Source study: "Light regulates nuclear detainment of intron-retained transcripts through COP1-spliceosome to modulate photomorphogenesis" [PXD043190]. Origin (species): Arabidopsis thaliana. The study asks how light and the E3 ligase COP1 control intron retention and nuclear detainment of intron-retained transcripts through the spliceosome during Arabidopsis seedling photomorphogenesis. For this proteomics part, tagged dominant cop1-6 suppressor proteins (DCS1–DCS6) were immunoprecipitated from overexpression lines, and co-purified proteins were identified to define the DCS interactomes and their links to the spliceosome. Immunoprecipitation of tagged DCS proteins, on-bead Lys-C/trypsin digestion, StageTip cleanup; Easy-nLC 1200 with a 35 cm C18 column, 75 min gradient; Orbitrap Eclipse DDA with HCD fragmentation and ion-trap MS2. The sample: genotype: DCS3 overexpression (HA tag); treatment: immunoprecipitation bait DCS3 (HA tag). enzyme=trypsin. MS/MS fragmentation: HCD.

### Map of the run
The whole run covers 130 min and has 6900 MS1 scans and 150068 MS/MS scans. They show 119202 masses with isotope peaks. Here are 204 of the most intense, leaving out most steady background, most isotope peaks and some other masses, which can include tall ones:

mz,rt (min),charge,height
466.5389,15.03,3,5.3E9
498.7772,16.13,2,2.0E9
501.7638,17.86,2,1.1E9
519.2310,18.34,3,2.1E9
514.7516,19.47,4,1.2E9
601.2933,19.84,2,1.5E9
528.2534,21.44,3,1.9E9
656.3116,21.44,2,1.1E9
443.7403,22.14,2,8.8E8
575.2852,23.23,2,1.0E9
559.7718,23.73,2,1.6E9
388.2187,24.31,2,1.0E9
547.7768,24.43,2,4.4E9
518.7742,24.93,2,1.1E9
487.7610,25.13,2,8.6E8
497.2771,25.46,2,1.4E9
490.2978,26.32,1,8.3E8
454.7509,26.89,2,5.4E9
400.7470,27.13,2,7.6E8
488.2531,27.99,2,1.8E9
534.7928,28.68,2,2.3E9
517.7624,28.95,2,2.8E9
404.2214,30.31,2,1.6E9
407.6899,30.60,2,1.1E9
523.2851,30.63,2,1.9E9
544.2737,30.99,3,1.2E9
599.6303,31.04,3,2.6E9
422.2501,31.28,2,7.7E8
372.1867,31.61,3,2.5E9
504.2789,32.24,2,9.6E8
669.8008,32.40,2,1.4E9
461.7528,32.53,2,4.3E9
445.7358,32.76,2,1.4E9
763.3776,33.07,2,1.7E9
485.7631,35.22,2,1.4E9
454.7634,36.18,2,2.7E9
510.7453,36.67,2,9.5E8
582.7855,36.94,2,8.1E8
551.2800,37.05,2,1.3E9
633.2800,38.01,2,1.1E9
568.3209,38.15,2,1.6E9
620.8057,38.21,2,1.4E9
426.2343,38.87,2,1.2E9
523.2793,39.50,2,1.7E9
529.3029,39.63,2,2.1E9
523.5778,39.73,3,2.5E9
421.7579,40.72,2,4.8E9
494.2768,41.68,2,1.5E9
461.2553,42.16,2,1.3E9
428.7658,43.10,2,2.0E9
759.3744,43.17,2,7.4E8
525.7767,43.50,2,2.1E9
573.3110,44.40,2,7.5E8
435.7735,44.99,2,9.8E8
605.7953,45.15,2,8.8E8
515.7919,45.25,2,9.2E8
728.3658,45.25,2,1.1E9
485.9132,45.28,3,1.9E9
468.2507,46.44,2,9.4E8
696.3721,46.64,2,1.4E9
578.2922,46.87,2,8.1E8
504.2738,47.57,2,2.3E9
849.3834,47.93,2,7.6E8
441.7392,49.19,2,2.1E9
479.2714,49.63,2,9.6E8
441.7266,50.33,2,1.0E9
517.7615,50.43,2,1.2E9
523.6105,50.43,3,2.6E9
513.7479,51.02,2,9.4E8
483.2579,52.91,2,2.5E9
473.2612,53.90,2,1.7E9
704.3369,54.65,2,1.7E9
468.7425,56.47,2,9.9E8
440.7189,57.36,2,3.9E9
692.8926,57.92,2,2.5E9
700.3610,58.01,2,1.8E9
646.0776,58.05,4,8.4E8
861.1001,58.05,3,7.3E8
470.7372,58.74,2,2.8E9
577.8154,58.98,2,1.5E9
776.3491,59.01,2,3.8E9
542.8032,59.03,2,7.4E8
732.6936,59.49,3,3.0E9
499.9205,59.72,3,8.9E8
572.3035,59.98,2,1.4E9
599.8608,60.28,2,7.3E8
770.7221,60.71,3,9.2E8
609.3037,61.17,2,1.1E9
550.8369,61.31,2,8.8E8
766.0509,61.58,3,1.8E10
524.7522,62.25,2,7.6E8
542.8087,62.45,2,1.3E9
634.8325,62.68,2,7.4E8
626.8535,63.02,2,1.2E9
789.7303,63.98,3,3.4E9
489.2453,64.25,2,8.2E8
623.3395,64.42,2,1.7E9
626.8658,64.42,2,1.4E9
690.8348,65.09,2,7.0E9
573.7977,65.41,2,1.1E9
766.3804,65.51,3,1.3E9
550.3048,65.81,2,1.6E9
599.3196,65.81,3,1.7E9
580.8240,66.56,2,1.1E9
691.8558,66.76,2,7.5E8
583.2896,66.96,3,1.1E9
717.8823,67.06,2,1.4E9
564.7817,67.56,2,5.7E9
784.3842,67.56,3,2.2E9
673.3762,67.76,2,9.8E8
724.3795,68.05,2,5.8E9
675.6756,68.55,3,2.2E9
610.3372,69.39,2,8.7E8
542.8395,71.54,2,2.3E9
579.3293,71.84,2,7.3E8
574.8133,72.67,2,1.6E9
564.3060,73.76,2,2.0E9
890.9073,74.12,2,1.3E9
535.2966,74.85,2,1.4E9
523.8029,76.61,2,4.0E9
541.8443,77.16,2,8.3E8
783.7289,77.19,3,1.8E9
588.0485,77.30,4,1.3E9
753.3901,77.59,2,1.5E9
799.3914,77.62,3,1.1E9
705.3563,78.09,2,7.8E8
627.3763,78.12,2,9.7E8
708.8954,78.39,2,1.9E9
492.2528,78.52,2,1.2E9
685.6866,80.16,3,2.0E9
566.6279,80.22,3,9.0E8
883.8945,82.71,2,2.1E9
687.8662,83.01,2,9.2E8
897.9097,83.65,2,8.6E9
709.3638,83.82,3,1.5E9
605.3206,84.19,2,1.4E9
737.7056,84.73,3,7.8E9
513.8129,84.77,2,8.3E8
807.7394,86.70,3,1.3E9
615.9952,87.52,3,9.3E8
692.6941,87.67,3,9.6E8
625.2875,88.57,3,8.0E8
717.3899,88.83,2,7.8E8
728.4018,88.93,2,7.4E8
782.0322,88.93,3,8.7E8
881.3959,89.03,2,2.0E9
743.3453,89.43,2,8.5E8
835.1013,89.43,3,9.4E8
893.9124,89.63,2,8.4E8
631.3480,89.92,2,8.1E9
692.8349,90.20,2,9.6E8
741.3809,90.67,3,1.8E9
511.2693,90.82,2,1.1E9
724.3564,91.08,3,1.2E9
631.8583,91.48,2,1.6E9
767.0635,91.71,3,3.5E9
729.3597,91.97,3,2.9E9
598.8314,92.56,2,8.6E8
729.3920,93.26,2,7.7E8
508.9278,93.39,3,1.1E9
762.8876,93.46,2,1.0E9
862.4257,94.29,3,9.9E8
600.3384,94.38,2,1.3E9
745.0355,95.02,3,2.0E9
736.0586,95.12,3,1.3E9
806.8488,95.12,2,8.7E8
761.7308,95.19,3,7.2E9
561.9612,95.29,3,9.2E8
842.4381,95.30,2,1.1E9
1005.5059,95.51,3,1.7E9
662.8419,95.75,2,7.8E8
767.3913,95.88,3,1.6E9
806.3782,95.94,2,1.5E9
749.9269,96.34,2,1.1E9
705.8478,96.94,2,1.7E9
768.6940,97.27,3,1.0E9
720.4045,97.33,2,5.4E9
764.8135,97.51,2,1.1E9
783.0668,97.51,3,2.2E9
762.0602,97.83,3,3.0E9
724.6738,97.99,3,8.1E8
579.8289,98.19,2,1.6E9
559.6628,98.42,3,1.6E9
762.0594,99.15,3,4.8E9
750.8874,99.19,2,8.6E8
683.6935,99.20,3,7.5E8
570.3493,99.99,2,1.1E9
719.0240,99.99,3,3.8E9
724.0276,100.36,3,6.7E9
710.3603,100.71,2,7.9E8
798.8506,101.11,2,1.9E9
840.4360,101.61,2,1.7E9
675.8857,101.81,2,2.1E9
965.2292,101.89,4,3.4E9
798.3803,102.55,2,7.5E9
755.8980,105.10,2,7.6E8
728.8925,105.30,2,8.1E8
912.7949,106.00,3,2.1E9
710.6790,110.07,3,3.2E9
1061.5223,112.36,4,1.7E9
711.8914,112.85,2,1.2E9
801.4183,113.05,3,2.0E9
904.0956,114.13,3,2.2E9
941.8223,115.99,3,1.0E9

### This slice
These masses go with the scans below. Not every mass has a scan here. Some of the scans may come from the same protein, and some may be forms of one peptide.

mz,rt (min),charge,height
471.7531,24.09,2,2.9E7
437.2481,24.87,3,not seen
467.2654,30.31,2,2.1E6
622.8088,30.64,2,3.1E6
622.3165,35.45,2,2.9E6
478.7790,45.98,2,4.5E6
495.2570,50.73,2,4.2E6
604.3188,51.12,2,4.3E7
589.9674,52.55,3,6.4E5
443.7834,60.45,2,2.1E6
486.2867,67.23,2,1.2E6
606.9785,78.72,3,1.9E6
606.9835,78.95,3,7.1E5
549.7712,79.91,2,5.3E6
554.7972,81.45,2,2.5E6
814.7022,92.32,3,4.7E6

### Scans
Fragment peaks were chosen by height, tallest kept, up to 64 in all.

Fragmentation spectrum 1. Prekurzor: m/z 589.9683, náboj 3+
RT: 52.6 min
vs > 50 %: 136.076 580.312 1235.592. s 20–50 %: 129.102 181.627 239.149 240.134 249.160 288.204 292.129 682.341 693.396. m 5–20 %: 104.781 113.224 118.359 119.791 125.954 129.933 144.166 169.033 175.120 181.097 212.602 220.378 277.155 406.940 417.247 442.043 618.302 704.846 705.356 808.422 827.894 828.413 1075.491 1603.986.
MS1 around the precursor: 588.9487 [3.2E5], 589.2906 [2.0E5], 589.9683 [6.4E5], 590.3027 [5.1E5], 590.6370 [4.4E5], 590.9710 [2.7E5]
Best candidate: IYQKPESNDIYELR (99%)
Protein: Probable methyltransferase PMT28 (At1g19430, Q9LN50)
Labelled peaks:
1235.592 y10
580.312 y4
136.076 Imm-Y
249.160 a2
288.204 y2
292.129 int(YQ)
682.341 y11(2+)
693.396 y5
808.422 y6
417.247 y3
618.302 y10(2+)
277.155 b2
175.120 y1

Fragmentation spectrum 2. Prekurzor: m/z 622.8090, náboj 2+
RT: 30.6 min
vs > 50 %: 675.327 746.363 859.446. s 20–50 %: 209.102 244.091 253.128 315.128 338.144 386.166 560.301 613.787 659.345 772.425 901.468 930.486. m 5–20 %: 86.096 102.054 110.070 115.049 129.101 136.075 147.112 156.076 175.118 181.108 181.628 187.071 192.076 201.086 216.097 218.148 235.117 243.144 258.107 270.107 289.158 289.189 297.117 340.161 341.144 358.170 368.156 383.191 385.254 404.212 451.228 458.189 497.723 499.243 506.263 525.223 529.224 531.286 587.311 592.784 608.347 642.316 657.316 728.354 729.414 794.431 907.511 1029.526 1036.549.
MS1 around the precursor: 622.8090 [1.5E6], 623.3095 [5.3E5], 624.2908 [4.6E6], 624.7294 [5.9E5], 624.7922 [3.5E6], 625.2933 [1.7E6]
Best candidate: GGEAAIAN(+0.98)GVDAAK (99%)
Protein: Chaperone DnaJ-domain superfamily protein (SDJ2, A0A1P8B2U5)
Labelled peaks:
746.363 y8
859.446 y9
675.327 y7
386.166 b5
244.091 b3
315.128 b4
930.486 y10
560.301 y6
258.107 int(GEA)
201.086 int(EA)
358.170 a5
404.212 y4
368.156 b5-H2O
115.049 b2
297.117 b4-H2O
216.097 a3
129.101 y1-H2O
86.096 Imm-L/I
187.071 int(GE)
218.148 y2
147.112 y1
289.189 y3
499.243 b6
102.054 Imm-E
657.316 y7-H2O
728.354 y8-H2O

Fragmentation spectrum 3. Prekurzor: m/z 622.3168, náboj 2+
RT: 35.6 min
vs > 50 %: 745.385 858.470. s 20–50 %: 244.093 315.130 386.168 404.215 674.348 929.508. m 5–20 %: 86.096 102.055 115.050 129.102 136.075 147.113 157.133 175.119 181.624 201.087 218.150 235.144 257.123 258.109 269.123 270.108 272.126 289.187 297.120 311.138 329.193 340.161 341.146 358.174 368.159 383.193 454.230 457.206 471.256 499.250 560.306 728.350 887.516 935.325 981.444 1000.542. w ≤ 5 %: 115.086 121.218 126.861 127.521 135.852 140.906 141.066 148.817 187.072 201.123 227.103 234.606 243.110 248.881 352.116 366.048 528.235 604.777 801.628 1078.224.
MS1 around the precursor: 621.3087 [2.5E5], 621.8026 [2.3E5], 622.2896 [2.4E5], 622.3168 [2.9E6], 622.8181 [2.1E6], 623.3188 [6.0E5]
Against scan 2, the neutral mass is about 0.98 Da lighter. The peaks in common include scan 2's b4, b5, b6, y1, y2, y3, y4 and y6. Moved by the same mass: that scan's y7 to 674.348, y8 to 745.385, y9 to 858.470, y10 to 929.508.
Best candidate: GGEAAIANGVDAAK (99%)
Protein: Chaperone DnaJ-domain superfamily protein (SDJ2, A0A1P8B2U5)
Labelled peaks:
745.385 y8
858.470 y9
386.168 b5
674.348 y7
929.508 y10
244.093 b3
315.130 b4
404.215 y4
560.306 y6
201.087 int(EA)
115.050 b2
258.109 int(GEA)
147.113 y1
358.174 a5
368.159 b5-H2O
289.187 y3
86.096 Imm-L/I
1000.542 y11
129.102 y1-H2O
297.120 b4-H2O
102.055 Imm-E
272.126 int(EAA)
218.150 y2
499.250 b6
471.256 a6
243.110 int(ANG)
187.072 int(GE)
201.123 y2-NH3

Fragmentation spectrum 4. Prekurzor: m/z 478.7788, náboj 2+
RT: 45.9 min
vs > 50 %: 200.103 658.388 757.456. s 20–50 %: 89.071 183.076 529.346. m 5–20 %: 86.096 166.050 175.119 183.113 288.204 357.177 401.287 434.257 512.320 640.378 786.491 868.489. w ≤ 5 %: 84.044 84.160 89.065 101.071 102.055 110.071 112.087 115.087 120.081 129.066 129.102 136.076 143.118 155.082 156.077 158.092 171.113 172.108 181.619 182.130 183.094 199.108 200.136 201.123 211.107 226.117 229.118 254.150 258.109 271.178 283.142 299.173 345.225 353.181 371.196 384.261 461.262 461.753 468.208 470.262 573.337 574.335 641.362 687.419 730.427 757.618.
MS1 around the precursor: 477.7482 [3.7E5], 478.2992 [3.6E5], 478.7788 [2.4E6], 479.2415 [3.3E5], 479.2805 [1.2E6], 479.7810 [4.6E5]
Best candidate: AQVEQLLR (99%)
Protein: SIT4 phosphatase-associated family protein (At3g45190, F4J5I0)
Labelled peaks:
757.456 y6
200.103 b2
658.388 y5
183.076 b2-NH3
529.346 y4
175.119 y1
868.489 y7-NH3
86.096 Imm-L/I
434.257 y7-H2O(2+)
401.287 y3
288.204 y2
640.378 y5-H2O
357.177 int(QVE)
512.320 y4-NH3
299.173 b3
271.178 a3
229.118 int(VE)
172.108 a2
353.181 int(EQL-H2O)
201.123 int(VE-CO)
84.044 Imm-E-H2O
470.262 parent-NH3(2+)
371.196 int(EQL)
258.109 int(EQ)
641.362 y5-NH3
384.261 y3-NH3
101.071 Imm-Q
112.087 Imm-R-NH3
102.055 Imm-E
158.092 y1-NH3
211.107 int(VE-H2O)

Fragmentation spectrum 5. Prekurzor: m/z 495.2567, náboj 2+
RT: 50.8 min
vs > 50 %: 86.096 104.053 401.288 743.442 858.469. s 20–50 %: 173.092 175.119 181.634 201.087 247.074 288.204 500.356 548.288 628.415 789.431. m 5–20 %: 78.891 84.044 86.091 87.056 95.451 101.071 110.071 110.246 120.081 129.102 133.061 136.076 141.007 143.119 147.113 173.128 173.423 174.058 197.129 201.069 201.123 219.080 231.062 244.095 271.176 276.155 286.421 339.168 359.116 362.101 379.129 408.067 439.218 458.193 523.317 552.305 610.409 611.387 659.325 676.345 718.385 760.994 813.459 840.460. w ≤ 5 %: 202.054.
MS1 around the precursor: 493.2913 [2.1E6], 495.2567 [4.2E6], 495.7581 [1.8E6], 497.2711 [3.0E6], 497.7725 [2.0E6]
Best candidate: MDDQVLLR (99%)
Protein: leucine--tRNA ligase (AT9943_LOCUS3502, A0A7G2E046)
Labelled peaks:
858.469 y7
104.053 Imm-M
86.096 Imm-L/I
743.442 y6
401.288 y3
628.415 y5
175.119 y1
500.356 y4
288.204 y2
247.074 b2
611.387 y5-NH3
219.080 a2
101.071 Imm-Q
271.176 y2-NH3
362.101 b3
840.460 y7-H2O
244.095 int(DQ)
231.062 int(DD)
84.044 Imm-Q-NH3

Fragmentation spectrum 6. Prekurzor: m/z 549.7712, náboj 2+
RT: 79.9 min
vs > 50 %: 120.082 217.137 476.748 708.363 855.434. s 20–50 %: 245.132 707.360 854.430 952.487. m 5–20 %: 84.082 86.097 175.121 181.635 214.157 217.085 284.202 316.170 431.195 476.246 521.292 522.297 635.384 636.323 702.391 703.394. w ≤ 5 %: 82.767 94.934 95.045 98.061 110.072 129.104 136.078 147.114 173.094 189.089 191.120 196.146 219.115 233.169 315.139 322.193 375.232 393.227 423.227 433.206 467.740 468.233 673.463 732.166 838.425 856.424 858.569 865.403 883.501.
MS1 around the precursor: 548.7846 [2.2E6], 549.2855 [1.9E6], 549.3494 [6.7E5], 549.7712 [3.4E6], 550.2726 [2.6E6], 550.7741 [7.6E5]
Best candidate: FPFADQAFR (99%)
Protein: Chaperone DnaJ-domain superfamily protein (SDJ2, A0A1P8B2U5)
Labelled peaks:
120.082 Imm-F
217.137 a2
707.360 y6
245.132 b2
854.430 y7
521.292 y4
636.323 y5
476.246 y8(2+)
175.121 y1
316.170 int(PFA)
393.227 y3
322.193 y2

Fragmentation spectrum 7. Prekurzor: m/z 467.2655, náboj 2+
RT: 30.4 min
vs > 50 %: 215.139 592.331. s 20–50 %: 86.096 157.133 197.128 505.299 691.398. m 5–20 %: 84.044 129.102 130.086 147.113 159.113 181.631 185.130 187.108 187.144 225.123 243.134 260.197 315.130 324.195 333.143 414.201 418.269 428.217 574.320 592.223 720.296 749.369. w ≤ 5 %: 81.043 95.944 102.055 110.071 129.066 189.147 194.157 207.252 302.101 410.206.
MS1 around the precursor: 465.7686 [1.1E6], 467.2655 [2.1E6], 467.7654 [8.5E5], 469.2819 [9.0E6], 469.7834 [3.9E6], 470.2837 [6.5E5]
Best candidate: ELVSSGTIK (99%)
Protein: a variant or close relative of SIT4 phosphatase-associated family protein (At3g45190, F4J5I0)
Labelled peaks:
592.331 y6
215.139 a2
691.398 y7
86.096 Imm-L/I
505.299 y5
243.134 b2
260.197 y2
147.113 y1
333.143 int(SSGT)
129.102 y1-H2O
225.123 b2-H2O
130.086 y1-NH3
159.113 int(VS-CO)
187.108 int(VS)
574.320 y6-H2O
84.044 Imm-E-H2O
324.195 b3-H2O
418.269 y4
102.055 a1

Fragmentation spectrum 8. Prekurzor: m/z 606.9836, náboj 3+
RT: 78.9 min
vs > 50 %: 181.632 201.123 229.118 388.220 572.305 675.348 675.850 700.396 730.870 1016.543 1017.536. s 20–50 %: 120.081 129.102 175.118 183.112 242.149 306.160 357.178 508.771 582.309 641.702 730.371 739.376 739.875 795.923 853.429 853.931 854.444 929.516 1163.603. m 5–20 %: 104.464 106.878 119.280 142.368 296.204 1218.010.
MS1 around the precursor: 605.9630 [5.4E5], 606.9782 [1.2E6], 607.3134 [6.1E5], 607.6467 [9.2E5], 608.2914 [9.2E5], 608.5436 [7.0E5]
Best candidate: LDIQWFSTQKPSPGSK (99%)
Protein: leucine--tRNA ligase (AT9943_LOCUS3502, A0A7G2E046)
Labelled peaks:
229.118 b2
730.870 y13-NH3(2+)
572.305 y6
675.850 y12(2+)+i
201.123 a2
675.348 y12(2+)
1016.543 y10
700.396 y7
388.220 y4
1163.603 y11
582.309 y11(2+)
242.149 int(IQ)
739.875 y13(2+)+i
739.376 y13(2+)
853.931 y15(2+)+i
795.923 y14(2+)
357.178 int(DIQ)
730.371 y13-H2O(2+)
508.771 y10(2+)
120.081 Imm-F
853.429 y15(2+)
129.102 y1-H2O
929.516 y9

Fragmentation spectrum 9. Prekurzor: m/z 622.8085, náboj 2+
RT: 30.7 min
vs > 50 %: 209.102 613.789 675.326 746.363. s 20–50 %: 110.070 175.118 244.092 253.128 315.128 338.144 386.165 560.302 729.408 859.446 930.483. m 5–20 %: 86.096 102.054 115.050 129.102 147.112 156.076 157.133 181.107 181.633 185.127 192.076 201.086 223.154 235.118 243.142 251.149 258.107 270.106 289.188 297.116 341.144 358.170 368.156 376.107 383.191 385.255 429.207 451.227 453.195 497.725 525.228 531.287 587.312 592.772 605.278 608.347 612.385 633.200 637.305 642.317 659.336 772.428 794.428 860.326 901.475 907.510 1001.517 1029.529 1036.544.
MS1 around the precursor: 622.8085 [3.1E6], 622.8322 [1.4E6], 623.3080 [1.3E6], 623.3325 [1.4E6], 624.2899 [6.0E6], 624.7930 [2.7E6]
Same precursor as scan 2 and at about the same time. The peaks in common include scan 2's b5, y1, y3, y6, y7, y8, y9 and y10.
Best candidate: GGEAAIAN(+0.98)GVDAAK (99%)
Protein: Chaperone DnaJ-domain superfamily protein (SDJ2, A0A1P8B2U5)
Labelled peaks:
746.363 y8
675.326 y7
859.446 y9
386.165 b5
244.092 b3
930.483 y10
560.302 y6
315.128 b4
368.156 b5-H2O
258.107 int(GEA)
289.188 y3
297.116 b4-H2O
115.050 b2
86.096 Imm-L/I
358.170 a5
129.102 y1-H2O
1001.517 y11
147.112 y1
102.054 Imm-E

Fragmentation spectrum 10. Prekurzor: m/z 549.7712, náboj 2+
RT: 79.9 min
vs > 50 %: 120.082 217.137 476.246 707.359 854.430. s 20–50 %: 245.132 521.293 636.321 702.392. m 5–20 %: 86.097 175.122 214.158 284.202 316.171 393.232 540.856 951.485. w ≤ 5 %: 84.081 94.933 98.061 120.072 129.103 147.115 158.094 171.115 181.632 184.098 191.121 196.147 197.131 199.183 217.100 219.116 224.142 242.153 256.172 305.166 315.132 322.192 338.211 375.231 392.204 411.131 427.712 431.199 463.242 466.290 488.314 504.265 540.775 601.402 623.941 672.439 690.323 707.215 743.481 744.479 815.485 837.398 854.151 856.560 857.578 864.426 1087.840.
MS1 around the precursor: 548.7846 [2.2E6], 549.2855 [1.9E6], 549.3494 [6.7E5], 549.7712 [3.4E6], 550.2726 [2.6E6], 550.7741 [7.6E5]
The same precursor as scan 6 and at about the same time. Shared peaks include scan 6's y1, y2, y3, y4, y5, y6, y7 and y8(2+).
Best candidate: FPFADQAFR (99%)
Protein: Chaperone DnaJ-domain superfamily protein (SDJ2, A0A1P8B2U5)
Labelled peaks:
854.430 y7
707.359 y6
476.246 y8(2+)
120.082 Imm-F
217.137 a2
245.132 b2
636.321 y5
521.293 y4
951.485 y8
175.122 y1
316.171 int(PFA)
393.232 y3
322.192 y2
392.204 b3
191.121 int(FA-CO)
431.199 int(PFAD)
219.116 int(FA)
504.265 y4-NH3
158.094 y1-NH3
463.242 b4
837.398 y7-NH3
305.166 y2-NH3
540.775 parent-H2O(2+)

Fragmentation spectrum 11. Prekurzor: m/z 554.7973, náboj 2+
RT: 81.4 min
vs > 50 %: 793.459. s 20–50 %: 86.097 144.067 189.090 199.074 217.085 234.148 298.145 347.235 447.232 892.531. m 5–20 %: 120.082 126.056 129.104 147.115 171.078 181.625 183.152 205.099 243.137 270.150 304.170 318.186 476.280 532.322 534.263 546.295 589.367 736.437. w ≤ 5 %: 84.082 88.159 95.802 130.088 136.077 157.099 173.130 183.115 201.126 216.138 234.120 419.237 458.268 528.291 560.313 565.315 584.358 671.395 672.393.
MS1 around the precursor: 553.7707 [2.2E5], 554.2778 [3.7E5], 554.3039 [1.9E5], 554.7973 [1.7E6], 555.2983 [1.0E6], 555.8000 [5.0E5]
Best candidate: DTVGFLEISK (99%)
Protein: hypothetical protein (At2g35605, A0A178VYP2)
Labelled peaks:
793.459 y7
189.090 a2
217.085 b2
892.531 y8
199.074 b2-H2O
234.148 y2
447.232 int(GFLE)
347.235 y3
86.097 Imm-L/I
298.145 b3-H2O
589.367 y5
736.437 y6
120.082 Imm-F
476.280 y4
318.186 int(GFL)
243.137 int(LE)
129.104 y1-H2O
147.115 y1
205.099 int(GF)
304.170 int(VGF)
546.295 parent-NH3(2+)
173.130 int(TV-CO)
216.138 y2-H2O
130.088 y1-NH3
201.126 int(TV)
84.082 Imm-K-NH3
157.099 int(VG)
458.268 y4-H2O
183.115 int(TV-H2O)

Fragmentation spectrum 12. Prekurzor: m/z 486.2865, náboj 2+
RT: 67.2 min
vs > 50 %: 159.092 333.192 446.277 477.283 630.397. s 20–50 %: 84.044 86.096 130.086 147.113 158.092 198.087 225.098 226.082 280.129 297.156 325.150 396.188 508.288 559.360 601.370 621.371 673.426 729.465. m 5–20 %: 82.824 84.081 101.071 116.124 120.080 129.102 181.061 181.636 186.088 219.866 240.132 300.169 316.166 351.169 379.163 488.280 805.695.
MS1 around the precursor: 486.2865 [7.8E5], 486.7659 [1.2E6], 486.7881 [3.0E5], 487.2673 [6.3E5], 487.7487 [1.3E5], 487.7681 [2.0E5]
Best candidate: QNVALLWK (99%)
Protein: Long chain base biosynthesis protein 1 (LCB1, Q94IB8)
Labelled peaks:
333.192 y2
159.092 Imm-W
630.397 y5
477.283 parent-H2O(2+)
446.277 y3
86.096 Imm-L/I
325.150 b3-NH3
147.113 y1
559.360 y4
508.288 b5-H2O
396.188 b4-NH3
621.371 b6-H2O
84.044 Imm-Q-NH3
226.082 b2-NH3
225.098 b2-H2O
729.465 y6
130.086 y1-NH3
84.081 Imm-K-NH3
129.102 y1-H2O
316.166 y2-NH3
101.071 a1
300.169 int(LW)

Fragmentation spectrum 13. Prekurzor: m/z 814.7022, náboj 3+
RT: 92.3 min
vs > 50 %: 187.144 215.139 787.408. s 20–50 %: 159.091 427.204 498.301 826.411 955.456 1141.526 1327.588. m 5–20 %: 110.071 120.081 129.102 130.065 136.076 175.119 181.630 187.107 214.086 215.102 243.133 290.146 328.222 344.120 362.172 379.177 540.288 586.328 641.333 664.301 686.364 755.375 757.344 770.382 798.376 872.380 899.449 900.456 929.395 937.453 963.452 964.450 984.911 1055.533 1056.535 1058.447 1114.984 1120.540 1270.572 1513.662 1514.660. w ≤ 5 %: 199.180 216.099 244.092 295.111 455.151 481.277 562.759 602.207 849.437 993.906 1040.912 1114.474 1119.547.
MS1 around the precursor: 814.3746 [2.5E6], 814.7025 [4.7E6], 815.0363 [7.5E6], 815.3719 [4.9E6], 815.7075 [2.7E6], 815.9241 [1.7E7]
Best candidate: TLLEENNDWGEWEANTLHDR (99%)
Protein: SIT4 phosphatase-associated family protein (At3g45190, F4J5I0)
Labelled peaks:
187.144 a2
215.139 b2
826.411 y7
1327.588 y11
955.456 y8
159.091 Imm-W
1141.526 y9
427.204 y3
175.119 y1
755.375 y6
243.133 int(LE)
290.146 y2
1270.572 y10
540.288 y4
1514.660 y12+i
641.333 y5
1513.662 y12
328.222 b3
1114.984 y18(2+)+i
757.344 y12(2+)
984.911 y16-NH3(2+)
344.120 int(NND)
937.453 y8-H2O
664.301 y11(2+)
110.071 Imm-H
244.092 int(EN)
216.099 int(NT)
562.759 y9-NH3(2+)
1114.474 y18(2+)

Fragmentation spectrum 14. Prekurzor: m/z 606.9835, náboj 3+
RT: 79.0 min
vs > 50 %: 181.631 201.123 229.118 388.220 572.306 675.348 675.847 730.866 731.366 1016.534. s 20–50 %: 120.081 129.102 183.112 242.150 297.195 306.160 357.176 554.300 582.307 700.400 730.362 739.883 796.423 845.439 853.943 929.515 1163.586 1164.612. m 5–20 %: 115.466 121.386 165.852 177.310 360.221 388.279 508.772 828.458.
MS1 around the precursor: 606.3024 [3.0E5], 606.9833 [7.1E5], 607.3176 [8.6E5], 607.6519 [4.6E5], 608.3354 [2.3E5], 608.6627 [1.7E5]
The same precursor as scan 8 and at about the same time. The peaks in common include scan 8's y4, y6, y7, y9, y10, y10(2+), y11(2+) and y12(2+).
Best candidate: LDIQWFSTQKPSPGSK (99%)
Protein: leucine--tRNA ligase (AT9943_LOCUS3502, A0A7G2E046)
Labelled peaks:
731.366 y13-NH3(2+)+i
572.306 y6
675.847 y12(2+)+i
201.123 a2
730.866 y13-NH3(2+)
229.118 b2
388.220 y4
675.348 y12(2+)
1016.534 y10
242.150 int(IQ)
357.176 int(DIQ)
554.300 y6-H2O
120.081 Imm-F
582.307 y11(2+)
929.515 y9
700.400 y7
129.102 y1-H2O
828.458 y8
508.772 y10(2+)

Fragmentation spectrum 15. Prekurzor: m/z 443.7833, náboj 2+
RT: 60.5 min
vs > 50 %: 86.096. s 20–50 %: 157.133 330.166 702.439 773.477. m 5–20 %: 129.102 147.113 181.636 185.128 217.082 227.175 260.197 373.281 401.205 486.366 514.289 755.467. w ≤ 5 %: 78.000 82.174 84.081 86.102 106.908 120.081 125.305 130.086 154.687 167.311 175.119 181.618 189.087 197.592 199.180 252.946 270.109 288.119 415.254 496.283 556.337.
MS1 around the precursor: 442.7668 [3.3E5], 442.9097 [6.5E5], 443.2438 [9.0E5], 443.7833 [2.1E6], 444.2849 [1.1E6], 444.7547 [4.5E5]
Best candidate: LASELLLK (99%)
Protein: Long chain base biosynthesis protein 1 (LCB1, Q94IB8)
Labelled peaks:
86.096 Imm-L/I
157.133 a2
702.439 y6
330.166 int(SEL)
773.477 y7
260.197 y2
185.128 b2
147.113 y1
217.082 int(SE)
373.281 y3
401.205 b4
486.366 y4
514.289 b5
129.102 y1-H2O
755.467 y7-H2O
227.175 int(LL)
130.086 y1-NH3
288.119 int(ASE)
84.081 Imm-K-NH3
270.109 int(ASE-H2O)
199.180 int(LL-CO)
189.087 int(SE-CO)

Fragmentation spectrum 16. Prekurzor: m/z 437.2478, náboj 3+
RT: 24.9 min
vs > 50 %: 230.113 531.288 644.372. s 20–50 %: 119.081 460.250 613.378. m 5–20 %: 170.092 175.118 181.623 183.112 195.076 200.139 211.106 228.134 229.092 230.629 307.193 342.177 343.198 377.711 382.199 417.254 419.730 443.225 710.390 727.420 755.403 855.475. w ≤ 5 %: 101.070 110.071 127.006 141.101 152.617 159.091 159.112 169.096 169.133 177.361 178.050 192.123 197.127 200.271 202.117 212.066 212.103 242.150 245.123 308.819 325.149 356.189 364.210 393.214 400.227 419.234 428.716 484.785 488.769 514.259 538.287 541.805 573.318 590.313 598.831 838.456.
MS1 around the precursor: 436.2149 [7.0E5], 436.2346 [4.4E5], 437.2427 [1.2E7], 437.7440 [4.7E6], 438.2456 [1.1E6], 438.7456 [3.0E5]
Best candidate: LNNLQNPVNKR (99%)
Protein: hypothetical protein (At2g35605, A0A178VYP2)
Labelled peaks:
613.378 y5
727.420 y6
175.118 y1
855.475 y7
228.134 b2
417.254 y3
307.193 y5(2+)
342.177 b3
200.139 a2
419.730 y7-NH3(2+)
710.390 y6-NH3
211.106 b2-NH3
598.831 y10(2+)
590.313 y10-NH3(2+)
484.785 y8(2+)
325.149 b3-NH3
541.805 y9(2+)
400.227 y3-NH3
101.070 Imm-Q
838.456 y7-NH3
364.210 y6(2+)
356.189 int(NLQ)

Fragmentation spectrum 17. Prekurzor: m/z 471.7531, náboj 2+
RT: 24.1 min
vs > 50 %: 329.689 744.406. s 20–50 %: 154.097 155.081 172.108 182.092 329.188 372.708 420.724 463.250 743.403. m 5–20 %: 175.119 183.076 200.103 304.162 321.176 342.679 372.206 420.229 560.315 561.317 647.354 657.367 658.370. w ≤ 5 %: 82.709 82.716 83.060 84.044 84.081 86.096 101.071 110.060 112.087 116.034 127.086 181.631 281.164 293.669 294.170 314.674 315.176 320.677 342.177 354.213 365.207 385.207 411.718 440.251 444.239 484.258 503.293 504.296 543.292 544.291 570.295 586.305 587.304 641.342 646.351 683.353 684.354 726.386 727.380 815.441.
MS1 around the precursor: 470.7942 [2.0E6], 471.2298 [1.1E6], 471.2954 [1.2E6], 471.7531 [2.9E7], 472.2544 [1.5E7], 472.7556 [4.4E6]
Best candidate: unassigned

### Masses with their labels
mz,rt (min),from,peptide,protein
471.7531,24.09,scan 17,not assigned,-
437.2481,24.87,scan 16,LNNLQNPVNKR,hypothetical protein (A0A178VYP2)
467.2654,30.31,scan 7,ELVSSGTIK,a variant or close relative of SIT4 phosphatase-associated family protein (F4J5I0)
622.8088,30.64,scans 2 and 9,GGEAAIAN(+0.98)GVDAAK,SDJ2
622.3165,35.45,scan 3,GGEAAIANGVDAAK,SDJ2
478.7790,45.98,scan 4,AQVEQLLR,SIT4 phosphatase-associated family protein (F4J5I0)
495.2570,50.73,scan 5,MDDQVLLR,leucine--tRNA ligase (A0A7G2E046)
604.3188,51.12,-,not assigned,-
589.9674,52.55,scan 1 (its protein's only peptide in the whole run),IYQKPESNDIYELR,At1g19430 (rests on one peptide)
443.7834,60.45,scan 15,LASELLLK,LCB1
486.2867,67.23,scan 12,QNVALLWK,LCB1
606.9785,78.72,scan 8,LDIQWFSTQKPSPGSK,leucine--tRNA ligase (A0A7G2E046)
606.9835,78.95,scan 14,LDIQWFSTQKPSPGSK,leucine--tRNA ligase (A0A7G2E046)
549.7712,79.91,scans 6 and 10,FPFADQAFR,SDJ2
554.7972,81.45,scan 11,DTVGFLEISK,hypothetical protein (A0A178VYP2)
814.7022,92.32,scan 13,TLLEENNDWGEWEANTLHDR,SIT4 phosphatase-associated family protein (F4J5I0)

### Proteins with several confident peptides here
- Scans 2, 3, 6, 9 and 10: 2 peptides of Chaperone DnaJ-domain superfamily protein (SDJ2, A0A1P8B2U5). These scans cover residues 153-161 and 275-288 of its 355 residues.
- Scans 4, 7 and 13: 3 peptides of SIT4 phosphatase-associated family protein (At3g45190, F4J5I0) or of its close relatives.
- Scans 5, 8 and 14: 2 peptides of leucine--tRNA ligase (AT9943_LOCUS3502, A0A7G2E046). These scans cover residues 80-95 and 361-368 of its 1360 residues.
- Scans 11 and 16: 2 peptides of hypothetical protein (At2g35605, A0A178VYP2). These scans cover residues 64-74 and 90-99 of its 109 residues.
- Scans 12 and 15: 2 peptides of Long chain base biosynthesis protein 1 (LCB1, Q94IB8). These scans cover residues 375-382 and 474-481 of its 482 residues.